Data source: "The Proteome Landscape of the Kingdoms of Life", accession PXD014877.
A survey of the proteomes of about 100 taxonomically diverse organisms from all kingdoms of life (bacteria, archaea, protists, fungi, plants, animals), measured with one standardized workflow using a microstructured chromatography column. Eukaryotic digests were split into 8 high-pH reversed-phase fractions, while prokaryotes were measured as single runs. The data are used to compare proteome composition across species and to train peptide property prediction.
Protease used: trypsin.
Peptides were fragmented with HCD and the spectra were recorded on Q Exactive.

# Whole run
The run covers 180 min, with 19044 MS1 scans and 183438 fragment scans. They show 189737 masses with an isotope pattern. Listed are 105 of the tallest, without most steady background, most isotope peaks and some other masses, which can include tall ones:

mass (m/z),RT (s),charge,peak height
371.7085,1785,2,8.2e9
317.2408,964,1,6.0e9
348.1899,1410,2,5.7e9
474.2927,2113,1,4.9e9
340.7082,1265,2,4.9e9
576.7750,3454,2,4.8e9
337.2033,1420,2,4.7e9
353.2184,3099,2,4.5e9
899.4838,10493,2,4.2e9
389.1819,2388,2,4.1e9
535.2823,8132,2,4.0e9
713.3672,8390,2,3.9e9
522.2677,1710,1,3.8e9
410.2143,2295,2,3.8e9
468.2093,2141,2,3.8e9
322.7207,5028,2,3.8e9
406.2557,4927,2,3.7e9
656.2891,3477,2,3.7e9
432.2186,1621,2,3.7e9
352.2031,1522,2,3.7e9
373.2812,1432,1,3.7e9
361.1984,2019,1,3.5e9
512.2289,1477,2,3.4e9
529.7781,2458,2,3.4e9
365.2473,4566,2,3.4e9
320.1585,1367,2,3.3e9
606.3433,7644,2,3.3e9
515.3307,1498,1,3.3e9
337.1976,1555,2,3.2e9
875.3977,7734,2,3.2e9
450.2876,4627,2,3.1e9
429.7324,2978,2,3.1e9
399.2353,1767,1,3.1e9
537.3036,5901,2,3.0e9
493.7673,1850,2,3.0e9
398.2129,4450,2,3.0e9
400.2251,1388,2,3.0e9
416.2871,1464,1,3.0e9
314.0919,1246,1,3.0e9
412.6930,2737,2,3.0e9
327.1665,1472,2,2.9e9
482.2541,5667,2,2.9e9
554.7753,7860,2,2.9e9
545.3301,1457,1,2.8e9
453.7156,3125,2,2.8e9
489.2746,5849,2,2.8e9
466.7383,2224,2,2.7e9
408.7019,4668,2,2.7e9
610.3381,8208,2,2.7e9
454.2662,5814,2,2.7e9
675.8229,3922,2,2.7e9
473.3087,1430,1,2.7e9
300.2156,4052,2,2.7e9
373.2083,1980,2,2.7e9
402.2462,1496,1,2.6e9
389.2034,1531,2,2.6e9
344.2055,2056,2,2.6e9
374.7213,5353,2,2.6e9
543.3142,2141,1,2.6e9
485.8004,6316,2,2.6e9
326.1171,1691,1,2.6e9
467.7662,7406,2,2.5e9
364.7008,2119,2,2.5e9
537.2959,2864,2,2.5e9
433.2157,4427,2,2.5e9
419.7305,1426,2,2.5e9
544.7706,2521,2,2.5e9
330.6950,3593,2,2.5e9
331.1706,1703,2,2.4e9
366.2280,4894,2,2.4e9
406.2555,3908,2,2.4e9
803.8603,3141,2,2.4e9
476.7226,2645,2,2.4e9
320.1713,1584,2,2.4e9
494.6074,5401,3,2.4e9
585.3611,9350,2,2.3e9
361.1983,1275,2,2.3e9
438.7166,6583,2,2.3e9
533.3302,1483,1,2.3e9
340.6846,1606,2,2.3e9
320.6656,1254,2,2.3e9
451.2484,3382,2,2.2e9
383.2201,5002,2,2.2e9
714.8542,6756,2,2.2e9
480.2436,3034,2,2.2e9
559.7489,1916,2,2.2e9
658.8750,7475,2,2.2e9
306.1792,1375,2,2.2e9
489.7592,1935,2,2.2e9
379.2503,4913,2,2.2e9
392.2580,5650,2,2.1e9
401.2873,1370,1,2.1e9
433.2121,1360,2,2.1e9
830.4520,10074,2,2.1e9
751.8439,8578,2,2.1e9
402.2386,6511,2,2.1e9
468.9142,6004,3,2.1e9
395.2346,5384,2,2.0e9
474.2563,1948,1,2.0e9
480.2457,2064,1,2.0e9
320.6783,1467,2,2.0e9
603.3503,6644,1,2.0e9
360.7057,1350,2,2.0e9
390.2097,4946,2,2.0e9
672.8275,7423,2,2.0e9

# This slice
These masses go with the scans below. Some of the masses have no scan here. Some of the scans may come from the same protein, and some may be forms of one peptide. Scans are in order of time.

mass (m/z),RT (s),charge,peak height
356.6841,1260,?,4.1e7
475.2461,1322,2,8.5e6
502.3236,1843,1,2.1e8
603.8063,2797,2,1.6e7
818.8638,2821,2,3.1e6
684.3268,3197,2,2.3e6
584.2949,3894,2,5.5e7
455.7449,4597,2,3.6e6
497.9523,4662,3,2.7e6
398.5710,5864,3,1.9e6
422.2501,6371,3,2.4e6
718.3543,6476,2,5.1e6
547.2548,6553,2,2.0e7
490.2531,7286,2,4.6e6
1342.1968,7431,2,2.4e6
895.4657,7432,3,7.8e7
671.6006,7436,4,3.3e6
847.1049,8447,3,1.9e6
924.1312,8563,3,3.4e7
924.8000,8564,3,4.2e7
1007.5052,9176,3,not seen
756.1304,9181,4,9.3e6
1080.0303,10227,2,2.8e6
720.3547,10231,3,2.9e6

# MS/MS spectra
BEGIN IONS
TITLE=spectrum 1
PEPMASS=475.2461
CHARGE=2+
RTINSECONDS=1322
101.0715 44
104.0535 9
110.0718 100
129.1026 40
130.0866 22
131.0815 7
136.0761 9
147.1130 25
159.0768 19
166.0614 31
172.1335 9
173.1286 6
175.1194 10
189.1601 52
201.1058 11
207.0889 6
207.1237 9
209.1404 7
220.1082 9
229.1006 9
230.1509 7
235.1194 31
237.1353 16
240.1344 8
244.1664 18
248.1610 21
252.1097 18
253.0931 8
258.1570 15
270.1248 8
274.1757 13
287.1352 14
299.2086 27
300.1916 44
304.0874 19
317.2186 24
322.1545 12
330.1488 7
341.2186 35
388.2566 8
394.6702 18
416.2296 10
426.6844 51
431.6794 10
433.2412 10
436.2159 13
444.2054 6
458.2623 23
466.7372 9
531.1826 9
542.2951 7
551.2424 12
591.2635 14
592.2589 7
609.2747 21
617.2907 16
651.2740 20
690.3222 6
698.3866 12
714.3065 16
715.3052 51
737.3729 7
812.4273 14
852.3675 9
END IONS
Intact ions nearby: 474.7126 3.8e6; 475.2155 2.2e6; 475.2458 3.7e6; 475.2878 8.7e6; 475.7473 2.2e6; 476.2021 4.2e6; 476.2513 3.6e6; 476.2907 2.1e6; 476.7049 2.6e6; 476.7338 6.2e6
Best candidate: HNGVGGSPPK
Confidence in the match: 0.99
Peak annotations: immonium H (110.0718), y1-H2O (129.1026), y1-NH3 (130.0866), y1 (147.1130), y2 (244.1664), b2 (252.1097), y3 (341.2186), precursor-NH3^2 (466.7372), y6 (542.2951), b7-H2O (591.2635), b7 (609.2747), y8 (698.3866), y9 (812.4273)

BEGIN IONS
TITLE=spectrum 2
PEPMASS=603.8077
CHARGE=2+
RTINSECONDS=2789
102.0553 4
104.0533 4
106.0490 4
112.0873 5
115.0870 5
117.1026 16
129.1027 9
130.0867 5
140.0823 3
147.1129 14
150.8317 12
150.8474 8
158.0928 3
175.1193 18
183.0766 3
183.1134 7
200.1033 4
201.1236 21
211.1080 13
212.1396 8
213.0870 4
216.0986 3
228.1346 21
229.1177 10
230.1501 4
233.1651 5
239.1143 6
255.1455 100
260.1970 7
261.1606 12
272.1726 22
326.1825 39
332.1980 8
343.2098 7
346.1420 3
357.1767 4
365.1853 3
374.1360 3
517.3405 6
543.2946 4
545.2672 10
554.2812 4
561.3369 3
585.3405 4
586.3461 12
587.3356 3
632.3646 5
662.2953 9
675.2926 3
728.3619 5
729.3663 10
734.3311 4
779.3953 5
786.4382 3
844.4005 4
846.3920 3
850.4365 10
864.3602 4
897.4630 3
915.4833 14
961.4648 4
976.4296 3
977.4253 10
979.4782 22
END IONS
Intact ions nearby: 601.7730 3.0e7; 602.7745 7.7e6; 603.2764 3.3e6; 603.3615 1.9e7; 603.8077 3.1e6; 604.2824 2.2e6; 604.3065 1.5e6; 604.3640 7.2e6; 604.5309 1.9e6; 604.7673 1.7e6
Best candidate: VQEAM(+15.99)DGTVIK
Confidence in the match: 0.99
Peak annotations: immonium E (102.0553), immonium M (104.0533), y1-H2O (129.1027), y1-NH3 (130.0867), y1 (147.1129), b2-NH3 (211.1080), b2 (228.1346), y2 (260.1970), b3 (357.1767), y5 (517.3405), y10-H2O^2 (545.2672), y6 (632.3646), y7 (779.3953), y8-CH4SO (786.4382), y8 (850.4365), y9-CH4SO (915.4833), y9-H2O (961.4648), y9 (979.4782)

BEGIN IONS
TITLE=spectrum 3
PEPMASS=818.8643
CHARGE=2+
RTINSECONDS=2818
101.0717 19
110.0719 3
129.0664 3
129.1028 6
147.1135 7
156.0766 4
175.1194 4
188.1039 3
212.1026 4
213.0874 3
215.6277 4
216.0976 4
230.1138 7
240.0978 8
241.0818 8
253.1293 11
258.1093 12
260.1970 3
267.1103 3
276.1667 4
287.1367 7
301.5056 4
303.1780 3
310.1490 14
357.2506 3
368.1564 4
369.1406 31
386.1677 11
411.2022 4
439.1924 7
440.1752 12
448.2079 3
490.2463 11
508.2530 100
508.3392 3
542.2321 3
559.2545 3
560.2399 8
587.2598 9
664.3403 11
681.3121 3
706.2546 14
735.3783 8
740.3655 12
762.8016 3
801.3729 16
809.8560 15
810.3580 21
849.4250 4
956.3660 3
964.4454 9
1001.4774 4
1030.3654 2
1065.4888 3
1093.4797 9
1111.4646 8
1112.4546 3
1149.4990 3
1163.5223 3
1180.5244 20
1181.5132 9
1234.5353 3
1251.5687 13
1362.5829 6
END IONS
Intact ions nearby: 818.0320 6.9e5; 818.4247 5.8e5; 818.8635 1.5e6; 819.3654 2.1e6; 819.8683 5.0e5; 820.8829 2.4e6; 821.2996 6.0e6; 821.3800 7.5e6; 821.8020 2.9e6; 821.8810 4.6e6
Best candidate: QEQASEDNAGVPTGPH
Confidence in the match: 0.99
Peak annotations: a1 (101.0717), immonium H (110.0719), int(AG) (129.0664), y1 (156.0766), a2 (230.1138), b2-H2O (240.0978), b2-NH3 (241.0818), y2 (253.1293), b2 (258.1093), int(QAS) (287.1367), y3 (310.1490), b3-H2O (368.1564), b3-NH3 (369.1406), b3 (386.1677), y4 (411.2022), b4-H2O (439.1924), b4-NH3 (440.1752), y5-H2O (490.2463), y5 (508.2530), y7 (664.3403), y14-H2O^2 (681.3121), y8 (735.3783), precursor-H2O^2 (809.8560), precursor-NH3^2 (810.3580), y9 (849.4250), b9-NH3 (956.3660), y10 (964.4454), y11 (1093.4797), b11-H2O (1111.4646), b11-NH3 (1112.4546), y12 (1180.5244), y13-NH3 (1234.5353), y13 (1251.5687), y14-NH3 (1362.5829)

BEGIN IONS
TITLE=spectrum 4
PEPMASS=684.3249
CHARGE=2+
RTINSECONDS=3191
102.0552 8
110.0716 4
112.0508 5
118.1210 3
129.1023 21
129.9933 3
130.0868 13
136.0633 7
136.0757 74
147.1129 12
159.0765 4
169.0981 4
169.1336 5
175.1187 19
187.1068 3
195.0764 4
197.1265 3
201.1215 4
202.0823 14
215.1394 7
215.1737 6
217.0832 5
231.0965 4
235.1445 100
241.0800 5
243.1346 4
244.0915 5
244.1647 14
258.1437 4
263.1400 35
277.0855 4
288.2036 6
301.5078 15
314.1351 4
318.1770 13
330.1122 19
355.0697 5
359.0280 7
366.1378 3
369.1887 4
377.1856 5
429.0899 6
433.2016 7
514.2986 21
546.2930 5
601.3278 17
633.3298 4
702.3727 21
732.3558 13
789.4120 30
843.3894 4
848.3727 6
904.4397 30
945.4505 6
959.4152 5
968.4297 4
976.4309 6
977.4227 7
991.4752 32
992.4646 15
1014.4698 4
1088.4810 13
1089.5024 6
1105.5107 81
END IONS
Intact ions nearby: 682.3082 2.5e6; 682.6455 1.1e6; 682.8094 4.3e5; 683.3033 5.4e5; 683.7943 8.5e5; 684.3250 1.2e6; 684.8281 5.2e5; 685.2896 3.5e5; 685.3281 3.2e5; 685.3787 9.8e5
Best candidate: YVNSDSTSPELR
Confidence in the match: 0.99
Peak annotations: immonium E (102.0552), immonium Y (136.0757), y1 (175.1187), int(NS) (202.0823), int(EL-CO) (215.1394), a2 (235.1445), int(EL) (243.1346), b2 (263.1400), y2 (288.2036), int(SPE) (314.1351), b3 (377.1856), y4 (514.2986), y5 (601.3278), y6 (702.3727), y7 (789.4120), y8 (904.4397), y9 (991.4752), y10-NH3 (1088.4810), y10 (1105.5107)

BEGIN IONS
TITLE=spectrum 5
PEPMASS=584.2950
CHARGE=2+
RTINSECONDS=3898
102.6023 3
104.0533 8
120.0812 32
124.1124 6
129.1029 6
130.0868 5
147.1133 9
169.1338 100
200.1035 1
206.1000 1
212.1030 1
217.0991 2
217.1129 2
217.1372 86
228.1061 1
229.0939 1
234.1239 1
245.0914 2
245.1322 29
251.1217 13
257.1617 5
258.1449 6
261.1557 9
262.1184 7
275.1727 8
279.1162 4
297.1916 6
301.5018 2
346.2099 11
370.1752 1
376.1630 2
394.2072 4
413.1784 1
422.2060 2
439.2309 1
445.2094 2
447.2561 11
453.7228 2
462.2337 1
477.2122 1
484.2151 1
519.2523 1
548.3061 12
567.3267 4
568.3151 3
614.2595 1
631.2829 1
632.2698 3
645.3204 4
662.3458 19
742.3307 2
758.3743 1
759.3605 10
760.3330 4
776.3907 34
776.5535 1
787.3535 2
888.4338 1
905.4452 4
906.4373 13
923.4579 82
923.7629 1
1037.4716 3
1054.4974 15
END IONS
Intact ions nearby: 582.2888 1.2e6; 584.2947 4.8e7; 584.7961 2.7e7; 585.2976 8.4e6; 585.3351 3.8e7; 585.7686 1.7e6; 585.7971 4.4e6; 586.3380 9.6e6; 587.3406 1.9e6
Best candidate: LMFNNTTAQK
Confidence in the match: 0.99
Peak annotations: immonium M (104.0533), immonium F (120.0812), y1-H2O (129.1029), y1-NH3 (130.0868), y1 (147.1133), int(AQ) (200.1035), a2 (217.1372), int(NN) (229.0939), int(FN-CO) (234.1239), b2 (245.1322), int(MF-CO) (251.1217), y2-H2O (257.1617), y2-NH3 (258.1449), int(FN) (262.1184), y2 (275.1727), int(MF) (279.1162), y3 (346.2099), int(FNN) (376.1630), y4 (447.2561), y8-NH3^2 (453.7228), y8^2 (462.2337), int(FNNT) (477.2122), y5 (548.3061), y6-NH3 (645.3204), y6 (662.3458), y7-H2O (758.3743), y7-NH3 (759.3605), y7 (776.3907), y8-H2O (905.4452), y8-NH3 (906.4373), y8 (923.4579), y9-NH3 (1037.4716), y9 (1054.4974)

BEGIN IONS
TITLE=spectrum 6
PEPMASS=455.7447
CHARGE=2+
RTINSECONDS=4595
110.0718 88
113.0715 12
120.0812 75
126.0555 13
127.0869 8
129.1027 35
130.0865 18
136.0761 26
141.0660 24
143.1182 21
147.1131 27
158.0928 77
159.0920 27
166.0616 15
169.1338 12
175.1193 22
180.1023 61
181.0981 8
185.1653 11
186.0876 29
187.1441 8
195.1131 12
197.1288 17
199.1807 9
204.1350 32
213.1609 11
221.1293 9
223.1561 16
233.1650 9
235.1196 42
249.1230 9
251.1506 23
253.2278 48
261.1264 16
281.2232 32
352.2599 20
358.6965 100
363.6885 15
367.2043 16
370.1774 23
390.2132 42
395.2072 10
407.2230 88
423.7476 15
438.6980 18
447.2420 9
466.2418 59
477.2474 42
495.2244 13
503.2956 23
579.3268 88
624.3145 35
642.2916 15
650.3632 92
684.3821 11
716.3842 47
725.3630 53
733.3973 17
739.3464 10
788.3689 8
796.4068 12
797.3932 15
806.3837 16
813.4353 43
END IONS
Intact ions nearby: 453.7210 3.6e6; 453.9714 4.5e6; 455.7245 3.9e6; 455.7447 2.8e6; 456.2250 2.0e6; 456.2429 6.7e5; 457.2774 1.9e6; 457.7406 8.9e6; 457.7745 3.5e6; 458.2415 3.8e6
Best candidate: LM(+15.99)FIQSR
Confidence in the match: 0.98
Peak annotations: immonium F (120.0812), y1-NH3 (158.0928), y1 (175.1193), b2-CH4SO (197.1288), b2 (261.1264), y3 (390.2132), precursor-CH4SO^2 (423.7476), y4 (503.2956), y5 (650.3632), y6-CH4SO (733.3973), y6 (797.3932)

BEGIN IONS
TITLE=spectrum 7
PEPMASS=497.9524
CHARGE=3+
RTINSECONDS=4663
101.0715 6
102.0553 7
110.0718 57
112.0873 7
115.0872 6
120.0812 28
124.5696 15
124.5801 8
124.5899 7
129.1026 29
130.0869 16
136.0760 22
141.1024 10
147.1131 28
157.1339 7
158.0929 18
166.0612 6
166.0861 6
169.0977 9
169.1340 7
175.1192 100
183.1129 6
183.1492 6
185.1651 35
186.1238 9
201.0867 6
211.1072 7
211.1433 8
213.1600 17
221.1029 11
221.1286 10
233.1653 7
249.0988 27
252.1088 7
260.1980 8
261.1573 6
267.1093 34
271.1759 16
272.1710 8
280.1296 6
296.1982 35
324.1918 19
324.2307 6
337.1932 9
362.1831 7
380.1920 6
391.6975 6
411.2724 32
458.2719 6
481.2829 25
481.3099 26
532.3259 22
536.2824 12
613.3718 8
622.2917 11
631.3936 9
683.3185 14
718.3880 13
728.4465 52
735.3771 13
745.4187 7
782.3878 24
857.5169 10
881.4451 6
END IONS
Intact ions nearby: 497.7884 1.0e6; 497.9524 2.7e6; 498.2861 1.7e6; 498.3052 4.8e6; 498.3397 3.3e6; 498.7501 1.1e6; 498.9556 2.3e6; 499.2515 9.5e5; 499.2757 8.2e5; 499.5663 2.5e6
Best candidate: EHLAQK(+57.02)PVFLPR
Confidence in the match: 0.70
Other candidates: something unlisted, probability 0.30
Peak annotations: immonium Q (101.0715), a1 (102.0553), immonium H (110.0718), immonium R-NH3 (112.0873), immonium F (120.0812), y1-NH3 (158.0929), y1 (175.1192), b2-H2O (249.0988), b2 (267.1093), y2 (272.1710), b3-H2O (362.1831), b3 (380.1920), y4 (532.3259), y10^2 (613.3718), y5 (631.3936), y6 (728.4465)

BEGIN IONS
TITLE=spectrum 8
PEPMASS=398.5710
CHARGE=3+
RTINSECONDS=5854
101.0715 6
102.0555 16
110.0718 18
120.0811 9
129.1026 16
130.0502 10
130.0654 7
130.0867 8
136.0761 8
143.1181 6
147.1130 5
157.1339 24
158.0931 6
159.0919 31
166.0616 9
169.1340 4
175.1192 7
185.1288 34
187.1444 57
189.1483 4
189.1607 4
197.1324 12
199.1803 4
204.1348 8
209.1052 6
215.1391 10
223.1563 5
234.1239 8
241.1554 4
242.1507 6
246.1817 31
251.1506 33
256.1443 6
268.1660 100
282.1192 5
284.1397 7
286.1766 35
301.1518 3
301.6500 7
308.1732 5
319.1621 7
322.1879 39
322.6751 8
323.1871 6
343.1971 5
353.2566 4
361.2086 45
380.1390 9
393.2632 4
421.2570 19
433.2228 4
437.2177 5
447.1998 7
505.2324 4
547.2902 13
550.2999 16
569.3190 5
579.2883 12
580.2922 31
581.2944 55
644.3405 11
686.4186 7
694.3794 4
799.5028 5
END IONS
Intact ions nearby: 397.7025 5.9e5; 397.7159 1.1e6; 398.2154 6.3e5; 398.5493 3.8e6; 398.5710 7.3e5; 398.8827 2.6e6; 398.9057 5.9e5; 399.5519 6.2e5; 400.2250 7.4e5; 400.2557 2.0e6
Best candidate: LSGHLGEVLIR
Confidence in the match: 0.45
Other candidates: something unlisted, probability 0.55
Peak annotations: immonium E (102.0555), immonium H (110.0718), y1-NH3 (158.0931), y1 (175.1192), b6-H2O (547.2902), y6 (686.4186), y7 (799.5028)

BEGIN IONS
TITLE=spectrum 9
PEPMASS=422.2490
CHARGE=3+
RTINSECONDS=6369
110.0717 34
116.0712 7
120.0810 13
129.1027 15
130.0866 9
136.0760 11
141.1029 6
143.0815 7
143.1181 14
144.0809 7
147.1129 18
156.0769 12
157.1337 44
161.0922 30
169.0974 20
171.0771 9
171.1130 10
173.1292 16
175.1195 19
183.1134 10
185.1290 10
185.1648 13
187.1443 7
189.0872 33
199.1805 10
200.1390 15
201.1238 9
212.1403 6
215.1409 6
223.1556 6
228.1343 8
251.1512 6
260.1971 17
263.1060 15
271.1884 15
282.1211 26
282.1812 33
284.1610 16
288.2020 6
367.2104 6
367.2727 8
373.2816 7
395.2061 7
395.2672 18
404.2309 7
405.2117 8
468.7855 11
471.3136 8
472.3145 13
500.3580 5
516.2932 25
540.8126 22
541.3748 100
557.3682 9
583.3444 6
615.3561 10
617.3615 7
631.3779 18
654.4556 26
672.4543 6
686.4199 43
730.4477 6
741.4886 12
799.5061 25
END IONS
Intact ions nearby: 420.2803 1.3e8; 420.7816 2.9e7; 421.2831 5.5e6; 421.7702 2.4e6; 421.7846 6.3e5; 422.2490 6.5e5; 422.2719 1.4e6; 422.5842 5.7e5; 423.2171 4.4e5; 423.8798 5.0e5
Best candidate: ALSGHLGEVLIR
Confidence in the match: 0.99
Peak annotations: immonium H (110.0717), a2 (157.1337), y1 (175.1195), b2 (185.1290), int(SGH) (282.1211), y2 (288.2020), int(LSGH) (395.2061), y8^2 (468.7855), y4 (500.3580), y10^2 (540.8126), y6 (686.4199), y7 (799.5061)

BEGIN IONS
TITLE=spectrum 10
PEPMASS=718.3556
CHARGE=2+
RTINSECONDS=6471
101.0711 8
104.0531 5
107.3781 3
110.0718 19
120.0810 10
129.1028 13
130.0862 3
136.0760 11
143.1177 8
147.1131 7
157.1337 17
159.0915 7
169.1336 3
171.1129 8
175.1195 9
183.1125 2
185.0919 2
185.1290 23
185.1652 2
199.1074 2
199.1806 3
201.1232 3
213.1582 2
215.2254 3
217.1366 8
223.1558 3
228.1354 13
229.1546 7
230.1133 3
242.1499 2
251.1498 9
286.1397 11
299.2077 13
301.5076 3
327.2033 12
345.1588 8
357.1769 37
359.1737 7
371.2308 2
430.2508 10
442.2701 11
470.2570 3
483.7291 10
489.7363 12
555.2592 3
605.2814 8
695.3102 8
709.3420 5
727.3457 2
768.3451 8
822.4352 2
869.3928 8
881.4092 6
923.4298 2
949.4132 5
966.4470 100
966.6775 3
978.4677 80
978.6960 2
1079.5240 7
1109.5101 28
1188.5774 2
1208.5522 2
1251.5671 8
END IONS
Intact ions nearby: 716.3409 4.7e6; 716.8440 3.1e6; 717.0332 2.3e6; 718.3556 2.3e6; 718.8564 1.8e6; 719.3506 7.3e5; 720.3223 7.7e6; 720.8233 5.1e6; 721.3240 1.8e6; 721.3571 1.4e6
Best candidate: GIGVMPSVSSGMGTR
Confidence in the match: 0.99
Peak annotations: immonium M (104.0531), a2 (143.1177), b2 (171.1129), y1 (175.1195), b3 (228.1354), a4 (299.2077), b4 (327.2033), y10^2 (489.7363), y11^2 (555.2592), y7 (695.3102), precursor-H2O^2 (709.3420), y9 (881.4092), y10 (978.4677), y11 (1109.5101)

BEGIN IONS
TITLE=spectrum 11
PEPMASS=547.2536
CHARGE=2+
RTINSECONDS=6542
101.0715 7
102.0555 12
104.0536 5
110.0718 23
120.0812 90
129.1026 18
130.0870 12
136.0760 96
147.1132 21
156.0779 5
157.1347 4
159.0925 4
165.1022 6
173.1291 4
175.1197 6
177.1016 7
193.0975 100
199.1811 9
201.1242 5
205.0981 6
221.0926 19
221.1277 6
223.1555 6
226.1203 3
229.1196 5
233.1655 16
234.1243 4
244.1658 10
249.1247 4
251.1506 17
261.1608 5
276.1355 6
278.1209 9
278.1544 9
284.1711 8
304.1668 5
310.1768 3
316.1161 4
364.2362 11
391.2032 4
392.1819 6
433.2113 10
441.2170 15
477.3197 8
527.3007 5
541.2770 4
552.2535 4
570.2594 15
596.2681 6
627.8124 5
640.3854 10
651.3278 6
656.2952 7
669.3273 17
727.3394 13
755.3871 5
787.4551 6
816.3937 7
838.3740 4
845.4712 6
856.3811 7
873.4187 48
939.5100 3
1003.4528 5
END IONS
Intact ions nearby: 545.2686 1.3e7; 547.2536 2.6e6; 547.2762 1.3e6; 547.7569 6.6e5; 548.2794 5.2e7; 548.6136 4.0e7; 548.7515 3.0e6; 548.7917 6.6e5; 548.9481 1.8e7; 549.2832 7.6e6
Best candidate: GYGFVEYMK
Confidence in the match: 0.99
Peak annotations: immonium E (102.0555), immonium M (104.0536), immonium F (120.0812), y1-H2O (129.1026), y1-NH3 (130.0870), immonium Y (136.0760), y1 (147.1132), int(GF-CO) (177.1016), a2 (193.0975), int(VE-CO) (201.1242), int(GF) (205.0981), b2 (221.0926), int(VE) (229.1196), y2 (278.1544), int(GFV) (304.1668), int(VEY) (392.1819), int(GFVE) (433.2113), y3 (441.2170), y4-H2O (552.2535), y4 (570.2594), y5 (669.3273), y6 (816.3937), y7 (873.4187)

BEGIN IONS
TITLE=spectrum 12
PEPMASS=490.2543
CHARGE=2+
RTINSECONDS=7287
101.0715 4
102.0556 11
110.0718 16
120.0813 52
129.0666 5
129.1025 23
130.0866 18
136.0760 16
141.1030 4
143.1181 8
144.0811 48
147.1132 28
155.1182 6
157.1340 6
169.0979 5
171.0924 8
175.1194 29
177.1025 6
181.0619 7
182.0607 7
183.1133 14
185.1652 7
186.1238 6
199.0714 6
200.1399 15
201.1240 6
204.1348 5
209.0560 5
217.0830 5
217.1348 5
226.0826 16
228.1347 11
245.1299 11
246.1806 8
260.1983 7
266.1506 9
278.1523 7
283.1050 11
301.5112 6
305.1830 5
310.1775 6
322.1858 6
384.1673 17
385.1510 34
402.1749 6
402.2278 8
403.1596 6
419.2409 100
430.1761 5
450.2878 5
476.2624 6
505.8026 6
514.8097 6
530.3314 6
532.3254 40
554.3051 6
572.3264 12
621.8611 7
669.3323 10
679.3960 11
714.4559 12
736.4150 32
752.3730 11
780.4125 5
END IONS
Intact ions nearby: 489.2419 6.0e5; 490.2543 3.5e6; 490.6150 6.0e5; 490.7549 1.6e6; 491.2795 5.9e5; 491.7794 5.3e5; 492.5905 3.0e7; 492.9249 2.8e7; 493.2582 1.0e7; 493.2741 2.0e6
Best candidate: ENGFLPFR
Confidence in the match: 0.99
Peak annotations: a1 (102.0556), immonium F (120.0813), y1 (175.1194), b2-H2O (226.0826), b3-H2O (283.1050), y2 (322.1858), y3 (419.2409), b4-H2O (430.1761), y4 (532.3254), y5 (679.3960), y6 (736.4150)

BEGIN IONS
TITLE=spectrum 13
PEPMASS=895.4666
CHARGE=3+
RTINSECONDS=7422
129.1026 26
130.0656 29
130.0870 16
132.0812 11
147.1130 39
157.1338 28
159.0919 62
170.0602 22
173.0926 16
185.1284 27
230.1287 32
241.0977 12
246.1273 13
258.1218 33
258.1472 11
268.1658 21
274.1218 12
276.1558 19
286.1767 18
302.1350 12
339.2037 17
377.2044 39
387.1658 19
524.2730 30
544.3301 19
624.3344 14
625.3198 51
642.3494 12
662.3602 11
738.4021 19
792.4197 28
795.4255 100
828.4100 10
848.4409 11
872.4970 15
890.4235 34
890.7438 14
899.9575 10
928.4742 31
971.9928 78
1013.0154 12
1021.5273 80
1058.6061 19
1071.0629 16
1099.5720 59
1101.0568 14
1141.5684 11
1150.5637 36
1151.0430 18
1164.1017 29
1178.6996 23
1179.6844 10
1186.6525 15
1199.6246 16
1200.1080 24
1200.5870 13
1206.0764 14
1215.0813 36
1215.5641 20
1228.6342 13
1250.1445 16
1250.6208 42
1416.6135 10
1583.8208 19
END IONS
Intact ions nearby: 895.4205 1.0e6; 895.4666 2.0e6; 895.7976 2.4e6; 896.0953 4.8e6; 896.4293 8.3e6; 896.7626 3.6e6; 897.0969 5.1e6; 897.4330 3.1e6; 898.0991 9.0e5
Best candidate: ALTAEGVVSGSQPYHQSVTNIGAGALR picked at isotope +1
Confidence in the match: 0.99
Peak annotations: a2 (157.1338), b2 (185.1284), b3-H2O (268.1658), b3 (286.1767), int(TAE) (302.1350), b4-H2O (339.2037), y6 (544.3301), b7-H2O (624.3344), b7 (642.3494), y13^2 (662.3602), y15^2 (792.4197), y9 (872.4970), y17^2 (899.9575), y18^2 (928.4742), y19^2 (971.9928), y20-NH3^2 (1013.0154), y20^2 (1021.5273), y11 (1058.6061), y21^2 (1071.0629), y22^2 (1099.5720), y23^2 (1164.1017), y12 (1186.6525), y24^2 (1199.6246), y25^2 (1250.1445), y15 (1583.8208)

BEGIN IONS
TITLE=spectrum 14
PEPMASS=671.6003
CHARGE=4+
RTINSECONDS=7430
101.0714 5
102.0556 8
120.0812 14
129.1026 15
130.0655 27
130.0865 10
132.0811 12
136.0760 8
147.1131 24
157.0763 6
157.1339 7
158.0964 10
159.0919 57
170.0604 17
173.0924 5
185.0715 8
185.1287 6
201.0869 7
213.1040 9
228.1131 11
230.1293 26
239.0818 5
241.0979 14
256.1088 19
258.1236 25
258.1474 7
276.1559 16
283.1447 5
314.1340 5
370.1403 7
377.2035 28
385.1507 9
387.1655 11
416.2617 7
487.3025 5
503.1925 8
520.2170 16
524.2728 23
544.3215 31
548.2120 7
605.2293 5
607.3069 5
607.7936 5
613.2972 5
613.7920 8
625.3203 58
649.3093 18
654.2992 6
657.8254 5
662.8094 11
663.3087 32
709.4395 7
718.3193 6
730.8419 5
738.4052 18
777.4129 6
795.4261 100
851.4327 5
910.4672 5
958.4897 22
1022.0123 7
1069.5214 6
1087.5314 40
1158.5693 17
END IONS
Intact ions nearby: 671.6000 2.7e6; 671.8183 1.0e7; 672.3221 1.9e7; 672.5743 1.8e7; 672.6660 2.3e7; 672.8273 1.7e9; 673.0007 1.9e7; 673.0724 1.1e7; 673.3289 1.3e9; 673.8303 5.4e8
Best candidate: ALTAEGVVSGSQPYHQSVTNIGAGALR
Confidence in the match: 0.60
Other candidates: something unlisted, probability 0.40
Peak annotations: immonium Q (101.0714), immonium E (102.0556), immonium Y (136.0760), a2 (157.1339), b2 (185.1287), y4 (416.2617), y5 (487.3025), y6 (544.3215)

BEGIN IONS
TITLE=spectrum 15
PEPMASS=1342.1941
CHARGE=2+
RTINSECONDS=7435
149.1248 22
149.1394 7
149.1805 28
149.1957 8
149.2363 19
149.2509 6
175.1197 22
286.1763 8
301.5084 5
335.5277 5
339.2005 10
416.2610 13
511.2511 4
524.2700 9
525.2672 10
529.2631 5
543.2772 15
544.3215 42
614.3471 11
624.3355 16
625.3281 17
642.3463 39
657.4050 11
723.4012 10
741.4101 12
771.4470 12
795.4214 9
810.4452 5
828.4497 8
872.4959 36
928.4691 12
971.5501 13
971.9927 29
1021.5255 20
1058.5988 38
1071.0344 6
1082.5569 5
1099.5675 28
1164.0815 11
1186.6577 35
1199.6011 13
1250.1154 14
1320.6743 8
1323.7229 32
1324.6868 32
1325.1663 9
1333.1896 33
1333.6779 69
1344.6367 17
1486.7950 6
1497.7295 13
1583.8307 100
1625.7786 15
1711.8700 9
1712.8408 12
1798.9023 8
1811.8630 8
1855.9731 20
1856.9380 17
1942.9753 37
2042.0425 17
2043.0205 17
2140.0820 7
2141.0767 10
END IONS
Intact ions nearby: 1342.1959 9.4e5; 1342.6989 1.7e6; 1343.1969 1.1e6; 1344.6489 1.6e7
Best candidate: ALTAEGVVSGSQPYHQSVTNIGAGALR
Confidence in the match: 0.99
Peak annotations: y1 (175.1197), b3 (286.1763), b4-H2O (339.2005), y4 (416.2610), b6-H2O (525.2672), b6 (543.2772), y6 (544.3215), a7 (614.3471), b7-H2O (624.3355), b7 (642.3463), y7 (657.4050), b8-H2O (723.4012), b8 (741.4101), y8 (771.4470), b9-H2O (810.4452), b9 (828.4497), y9 (872.4959), y18^2 (928.4691), y10 (971.5501), y19^2 (971.9927), y20^2 (1021.5255), y11 (1058.5988), b12-H2O (1082.5569), y22^2 (1099.5675), y23^2 (1164.0815), y12 (1186.6577), y24^2 (1199.6011), y25^2 (1250.1154), y13 (1323.7229), precursor-H2O^2 (1333.1896), precursor-NH3^2 (1333.6779), y14 (1486.7950), b15 (1497.7295), y15 (1583.8307), b16 (1625.7786), y16 (1711.8700), b17 (1712.8408), y17 (1798.9023), b18 (1811.8630), y18 (1855.9731), y19 (1942.9753), y20 (2042.0425), b21 (2140.0820), y21 (2141.0767)

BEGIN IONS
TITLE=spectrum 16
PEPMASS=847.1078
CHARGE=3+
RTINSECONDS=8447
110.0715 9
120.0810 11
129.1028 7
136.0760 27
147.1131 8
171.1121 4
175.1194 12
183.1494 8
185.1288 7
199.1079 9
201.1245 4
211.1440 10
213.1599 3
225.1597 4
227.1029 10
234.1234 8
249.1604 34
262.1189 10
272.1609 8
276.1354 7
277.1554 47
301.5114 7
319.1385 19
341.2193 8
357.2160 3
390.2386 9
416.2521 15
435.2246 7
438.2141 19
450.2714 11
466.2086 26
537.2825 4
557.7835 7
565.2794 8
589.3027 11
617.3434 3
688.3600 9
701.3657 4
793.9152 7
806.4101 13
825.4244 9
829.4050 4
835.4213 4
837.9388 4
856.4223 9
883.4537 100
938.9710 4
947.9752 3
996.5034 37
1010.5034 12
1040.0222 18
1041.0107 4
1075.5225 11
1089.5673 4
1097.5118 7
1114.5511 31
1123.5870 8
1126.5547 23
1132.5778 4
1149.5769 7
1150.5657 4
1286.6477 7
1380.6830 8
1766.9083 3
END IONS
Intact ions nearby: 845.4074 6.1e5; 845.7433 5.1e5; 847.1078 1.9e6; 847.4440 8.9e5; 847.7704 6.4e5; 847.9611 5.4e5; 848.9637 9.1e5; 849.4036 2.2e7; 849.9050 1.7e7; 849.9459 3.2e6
Best candidate: YLIASPEPGPVEYLGQHAQGSAVR
Confidence in the match: 0.90
Peak annotations: immonium H (110.0715), immonium Y (136.0760), int(LG) (171.1121), y1 (175.1194), int(IA) (185.1288), int(PE-CO) (199.1079), int(PE) (227.1029), a2 (249.1604), int(IAS) (272.1609), b2 (277.1554), b3 (390.2386), y6 (617.3434), y7 (688.3600), y15^2 (806.4101), y8 (825.4244), y17^2 (883.4537), y18-H2O^2 (938.9710), y18^2 (947.9752), y19^2 (996.5034), y10 (1010.5034), y20^2 (1040.0222), y21^2 (1075.5225), y11 (1123.5870), y12 (1286.6477)

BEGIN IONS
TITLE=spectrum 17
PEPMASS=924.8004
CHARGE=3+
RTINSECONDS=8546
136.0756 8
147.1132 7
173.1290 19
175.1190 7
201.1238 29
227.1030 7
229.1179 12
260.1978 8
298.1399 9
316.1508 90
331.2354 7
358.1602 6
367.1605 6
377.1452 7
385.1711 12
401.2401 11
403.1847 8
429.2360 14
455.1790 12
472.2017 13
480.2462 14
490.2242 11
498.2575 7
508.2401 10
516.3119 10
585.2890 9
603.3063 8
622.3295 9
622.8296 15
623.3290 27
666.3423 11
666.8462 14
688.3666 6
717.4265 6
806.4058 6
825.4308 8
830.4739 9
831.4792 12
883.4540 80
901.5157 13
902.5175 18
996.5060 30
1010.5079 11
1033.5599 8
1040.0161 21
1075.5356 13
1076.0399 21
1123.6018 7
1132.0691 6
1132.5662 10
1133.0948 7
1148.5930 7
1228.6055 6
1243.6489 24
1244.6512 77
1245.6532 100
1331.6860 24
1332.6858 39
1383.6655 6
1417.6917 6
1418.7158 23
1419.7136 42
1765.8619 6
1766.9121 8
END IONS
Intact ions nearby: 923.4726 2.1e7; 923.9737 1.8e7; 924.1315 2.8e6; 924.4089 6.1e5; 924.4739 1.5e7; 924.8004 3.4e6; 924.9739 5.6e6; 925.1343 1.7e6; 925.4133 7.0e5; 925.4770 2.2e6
Best candidate: GSSYLIASPEPGPVEYLGQHAQGSAVR picked at isotope +2
Confidence in the match: 0.90
Peak annotations: immonium Y (136.0756), y1 (175.1190), b4-H2O (377.1452), int(ASPE) (385.1711), a5 (480.2462), b5-H2O (490.2242), b5 (508.2401), b6-H2O (603.3063), y7 (688.3666), y15^2 (806.4058), y8 (825.4308), y17^2 (883.4540), y19^2 (996.5060), y10 (1010.5079), y20^2 (1040.0161), y21^2 (1075.5356), y21^2 13C (1076.0399), y11 (1123.6018), y22^2 (1132.0691), b22-H2O^2 (1132.5662)

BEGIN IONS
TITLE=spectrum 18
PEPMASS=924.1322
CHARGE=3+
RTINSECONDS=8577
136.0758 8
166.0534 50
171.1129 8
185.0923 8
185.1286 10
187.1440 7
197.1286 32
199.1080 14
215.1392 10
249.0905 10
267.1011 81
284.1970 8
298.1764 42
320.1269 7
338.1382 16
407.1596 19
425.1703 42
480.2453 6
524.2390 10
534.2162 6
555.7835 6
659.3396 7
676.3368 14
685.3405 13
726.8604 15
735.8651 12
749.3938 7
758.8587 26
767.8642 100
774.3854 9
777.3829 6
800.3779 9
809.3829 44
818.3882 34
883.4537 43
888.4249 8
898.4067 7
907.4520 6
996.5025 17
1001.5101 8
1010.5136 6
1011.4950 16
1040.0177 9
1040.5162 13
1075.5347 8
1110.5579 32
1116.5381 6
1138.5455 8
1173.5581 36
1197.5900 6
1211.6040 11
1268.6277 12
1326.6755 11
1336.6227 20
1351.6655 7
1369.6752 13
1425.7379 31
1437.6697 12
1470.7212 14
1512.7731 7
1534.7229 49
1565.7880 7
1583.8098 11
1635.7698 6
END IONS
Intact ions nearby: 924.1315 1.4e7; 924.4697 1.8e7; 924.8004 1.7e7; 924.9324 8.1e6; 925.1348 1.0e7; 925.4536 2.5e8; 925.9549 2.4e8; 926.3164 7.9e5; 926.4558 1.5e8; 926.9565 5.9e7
Compared with scan 16, this peptide measures about 231.07 Da heavier. Shared peaks include scan 16's y10, y17^2, y19^2, y20^2 and y21^2.
Best candidate: GSSYLIASPEPGPVEYLGQHAQGSAVR
Confidence in the match: 0.60
Other candidates: something unlisted, probability 0.40
Peak annotations: immonium Y (136.0758), y17^2 (883.4537), y19^2 (996.5025), y10 (1010.5136), y20^2 (1040.0177), y20^2 13C (1040.5162), y21^2 (1075.5347)

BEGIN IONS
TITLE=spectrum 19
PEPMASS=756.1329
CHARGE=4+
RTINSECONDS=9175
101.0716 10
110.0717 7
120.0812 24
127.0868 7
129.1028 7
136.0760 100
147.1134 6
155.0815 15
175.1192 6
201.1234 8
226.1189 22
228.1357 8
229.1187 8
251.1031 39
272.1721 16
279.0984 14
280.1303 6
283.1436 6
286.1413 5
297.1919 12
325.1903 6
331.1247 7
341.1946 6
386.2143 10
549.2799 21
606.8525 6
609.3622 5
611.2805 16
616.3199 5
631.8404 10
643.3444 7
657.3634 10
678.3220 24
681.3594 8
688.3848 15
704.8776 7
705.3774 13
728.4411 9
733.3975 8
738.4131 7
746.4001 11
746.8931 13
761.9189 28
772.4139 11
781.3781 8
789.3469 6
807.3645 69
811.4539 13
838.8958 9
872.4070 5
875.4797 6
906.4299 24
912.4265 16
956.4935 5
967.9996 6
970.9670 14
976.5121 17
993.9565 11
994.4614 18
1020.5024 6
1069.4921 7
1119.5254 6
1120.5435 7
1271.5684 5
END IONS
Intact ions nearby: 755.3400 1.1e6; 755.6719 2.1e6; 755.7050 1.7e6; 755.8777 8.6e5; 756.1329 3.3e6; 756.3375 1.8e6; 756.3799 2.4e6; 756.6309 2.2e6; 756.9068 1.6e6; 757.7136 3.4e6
Best candidate: LTHTDLKPENILFVQSDYVEEYNPR picked at isotope +1
Confidence in the match: 0.99
Peak annotations: immonium Q (101.0716), immonium H (110.0717), immonium F (120.0812), immonium Y (136.0760), y1 (175.1192), int(DL-CO) (201.1234), int(NI) (228.1357), int(DL) (229.1187), int(DY-CO) (251.1031), y2 (272.1721), int(DY) (279.0984), int(QSD) (331.1247), y3 (386.2143), y4 (549.2799), b11^2 (631.8404), y5 (678.3220), b6 (681.3594), b12^2 (688.3848), b13^2 (761.9189), y6-H2O (789.3469), y6 (807.3645), b14^2 (811.4539), b15^2 (875.4797), y7 (906.4299), b17-NH3^2 (967.9996), b17^2 (976.5121), y8 (1069.4921), y10 (1271.5684)

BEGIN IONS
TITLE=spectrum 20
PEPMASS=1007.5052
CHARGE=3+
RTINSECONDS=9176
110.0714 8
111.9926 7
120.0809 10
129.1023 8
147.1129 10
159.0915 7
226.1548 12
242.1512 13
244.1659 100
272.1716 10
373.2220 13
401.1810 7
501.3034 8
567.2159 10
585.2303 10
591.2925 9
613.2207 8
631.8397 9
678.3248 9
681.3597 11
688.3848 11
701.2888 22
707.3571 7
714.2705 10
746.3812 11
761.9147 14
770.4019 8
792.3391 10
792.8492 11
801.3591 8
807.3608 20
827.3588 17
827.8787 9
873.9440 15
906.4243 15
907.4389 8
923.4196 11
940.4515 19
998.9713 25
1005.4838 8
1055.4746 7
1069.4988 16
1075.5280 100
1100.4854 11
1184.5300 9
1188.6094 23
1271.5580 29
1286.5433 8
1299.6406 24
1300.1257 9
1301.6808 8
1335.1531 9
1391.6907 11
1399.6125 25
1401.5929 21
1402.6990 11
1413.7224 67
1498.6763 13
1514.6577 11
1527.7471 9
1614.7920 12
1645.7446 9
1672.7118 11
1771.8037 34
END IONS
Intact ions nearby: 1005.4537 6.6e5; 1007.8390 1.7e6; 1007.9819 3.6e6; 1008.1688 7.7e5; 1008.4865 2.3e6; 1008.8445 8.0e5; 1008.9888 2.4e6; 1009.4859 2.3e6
Best candidate: LTHTDLKPENILFVQSDYVEEYNPR
Confidence in the match: 0.99
Peak annotations: immonium H (110.0714), immonium F (120.0809), y2 (272.1716), b11^2 (631.8397), y5 (678.3248), b6 (681.3597), b12^2 (688.3848), b13^2 (761.9147), y6 (807.3608), y7 (906.4243), y8 (1069.4988), y9 (1184.5300), y10 (1271.5580), y22^2 (1335.1531), y11 (1399.6125), y12 (1498.6763), y13 (1645.7446)

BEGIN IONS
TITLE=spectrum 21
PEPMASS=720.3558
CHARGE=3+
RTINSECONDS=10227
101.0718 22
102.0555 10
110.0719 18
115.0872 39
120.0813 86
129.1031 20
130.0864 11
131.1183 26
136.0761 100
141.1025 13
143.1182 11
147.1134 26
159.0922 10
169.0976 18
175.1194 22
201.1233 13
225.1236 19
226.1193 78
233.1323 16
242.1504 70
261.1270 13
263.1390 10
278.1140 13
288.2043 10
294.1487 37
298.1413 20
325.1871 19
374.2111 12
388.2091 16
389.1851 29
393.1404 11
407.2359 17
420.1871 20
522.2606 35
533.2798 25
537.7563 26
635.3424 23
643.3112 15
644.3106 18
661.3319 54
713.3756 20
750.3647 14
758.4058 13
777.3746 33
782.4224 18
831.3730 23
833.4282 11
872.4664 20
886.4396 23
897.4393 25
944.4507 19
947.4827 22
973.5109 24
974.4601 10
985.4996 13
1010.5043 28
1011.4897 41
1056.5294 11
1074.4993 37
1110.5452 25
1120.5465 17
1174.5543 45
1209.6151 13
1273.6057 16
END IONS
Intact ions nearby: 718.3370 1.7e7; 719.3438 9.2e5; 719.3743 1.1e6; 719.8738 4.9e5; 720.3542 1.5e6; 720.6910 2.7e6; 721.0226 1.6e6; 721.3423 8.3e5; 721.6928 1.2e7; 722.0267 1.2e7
Best candidate: LQFGSQPQVYNDFLDIM(+15.99)K
Confidence in the match: 0.99
Peak annotations: immonium Q (101.0718), immonium F (120.0813), y1-H2O (129.1031), y1-NH3 (130.0864), immonium Y (136.0761), y1 (147.1134), b2-NH3 (225.1236), int(QP) (226.1193), int(IM(+15.99)-CO) (233.1323), b2 (242.1504), int(IM(+15.99)) (261.1270), int(VY) (263.1390), int(YN) (278.1140), y2 (294.1487), int(PQV) (325.1871), int(YND) (393.1404), y3 (407.2359), int(QFGS) (420.1871), y4 (522.2606), b5 (533.2798), y5 (635.3424), b6-H2O (643.3112), b6-NH3 (644.3106), b6 (661.3319), y6 (782.4224), b8 (886.4396), y7 (897.4393), y8-CH4SO (947.4827), b9 (985.4996), y8 (1011.4897), y9-CH4SO (1110.5452), y9 (1174.5543), y10-CH4SO (1209.6151), y10 (1273.6057)

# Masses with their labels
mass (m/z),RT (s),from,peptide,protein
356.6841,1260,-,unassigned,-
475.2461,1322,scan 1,HNGVGGSPPK,SIN3A
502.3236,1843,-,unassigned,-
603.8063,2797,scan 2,VQEAM(+15.99)DGTVIK,RAVER2
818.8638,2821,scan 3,QEQASEDNAGVPTGPH,SIN3A
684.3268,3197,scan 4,YVNSDSTSPELR,SIN3A
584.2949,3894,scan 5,LMFNNTTAQK,SIN3A
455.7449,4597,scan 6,LM(+15.99)FIQSR,SIN3A
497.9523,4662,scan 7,EHLAQK(+57.02)PVFLPR (uncertain),"SIN3A, if the peptide is right"
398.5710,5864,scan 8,LSGHLGEVLIR (only a guess),"SNRPF, if the peptide is right"
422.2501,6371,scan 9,ALSGHLGEVLIR,SNRPF
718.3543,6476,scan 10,GIGVMPSVSSGMGTR,RAVER2
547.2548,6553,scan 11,GYGFVEYMK,RAVER2
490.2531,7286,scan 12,ENGFLPFR,CLK1
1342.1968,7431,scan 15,ALTAEGVVSGSQPYHQSVTNIGAGALR,RAVER2
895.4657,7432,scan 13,ALTAEGVVSGSQPYHQSVTNIGAGALR picked at isotope +1,RAVER2
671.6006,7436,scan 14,ALTAEGVVSGSQPYHQSVTNIGAGALR (uncertain),"RAVER2, if the peptide is right"
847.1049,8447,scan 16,YLIASPEPGPVEYLGQHAQGSAVR,RAVER2
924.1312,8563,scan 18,GSSYLIASPEPGPVEYLGQHAQGSAVR (uncertain),"RAVER2, if the peptide is right"
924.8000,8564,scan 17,GSSYLIASPEPGPVEYLGQHAQGSAVR picked at isotope +2,RAVER2
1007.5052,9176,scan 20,LTHTDLKPENILFVQSDYVEEYNPR,CLK1
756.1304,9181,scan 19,LTHTDLKPENILFVQSDYVEEYNPR picked at isotope +1,CLK1
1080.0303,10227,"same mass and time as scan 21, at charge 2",LQFGSQPQVYNDFLDIM(+15.99)K,SIN3A
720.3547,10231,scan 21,LQFGSQPQVYNDFLDIM(+15.99)K,SIN3A

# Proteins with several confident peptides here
- Scans 1, 3, 4, 5, 6 and 21: 6 peptides of Paired amphipathic helix protein Sin3a (SIN3A, E1BX21). These scans cover residues 135-152, 762-777, 855-864, 867-876, 1067-1073 and 1106-1117 of its 1274 residues. Scan 7 may belong here too.
- Scans 2, 10, 11, 13, 15, 16 and 17: 6 peptides of Ribonucleoprotein PTB-binding 1 (RAVER2, A0A8V1A1T1). These scans cover residues 163-171, 267-277, 429-443, 481-507 and 624-650 of its 662 residues. Scans 14 and 18 may belong here too.
- Scans 12, 19 and 20: 2 peptides of dual-specificity kinase (CLK1, A0A8V1A7H8). These scans cover residues 274-281 and 304-328 of its 525 residues.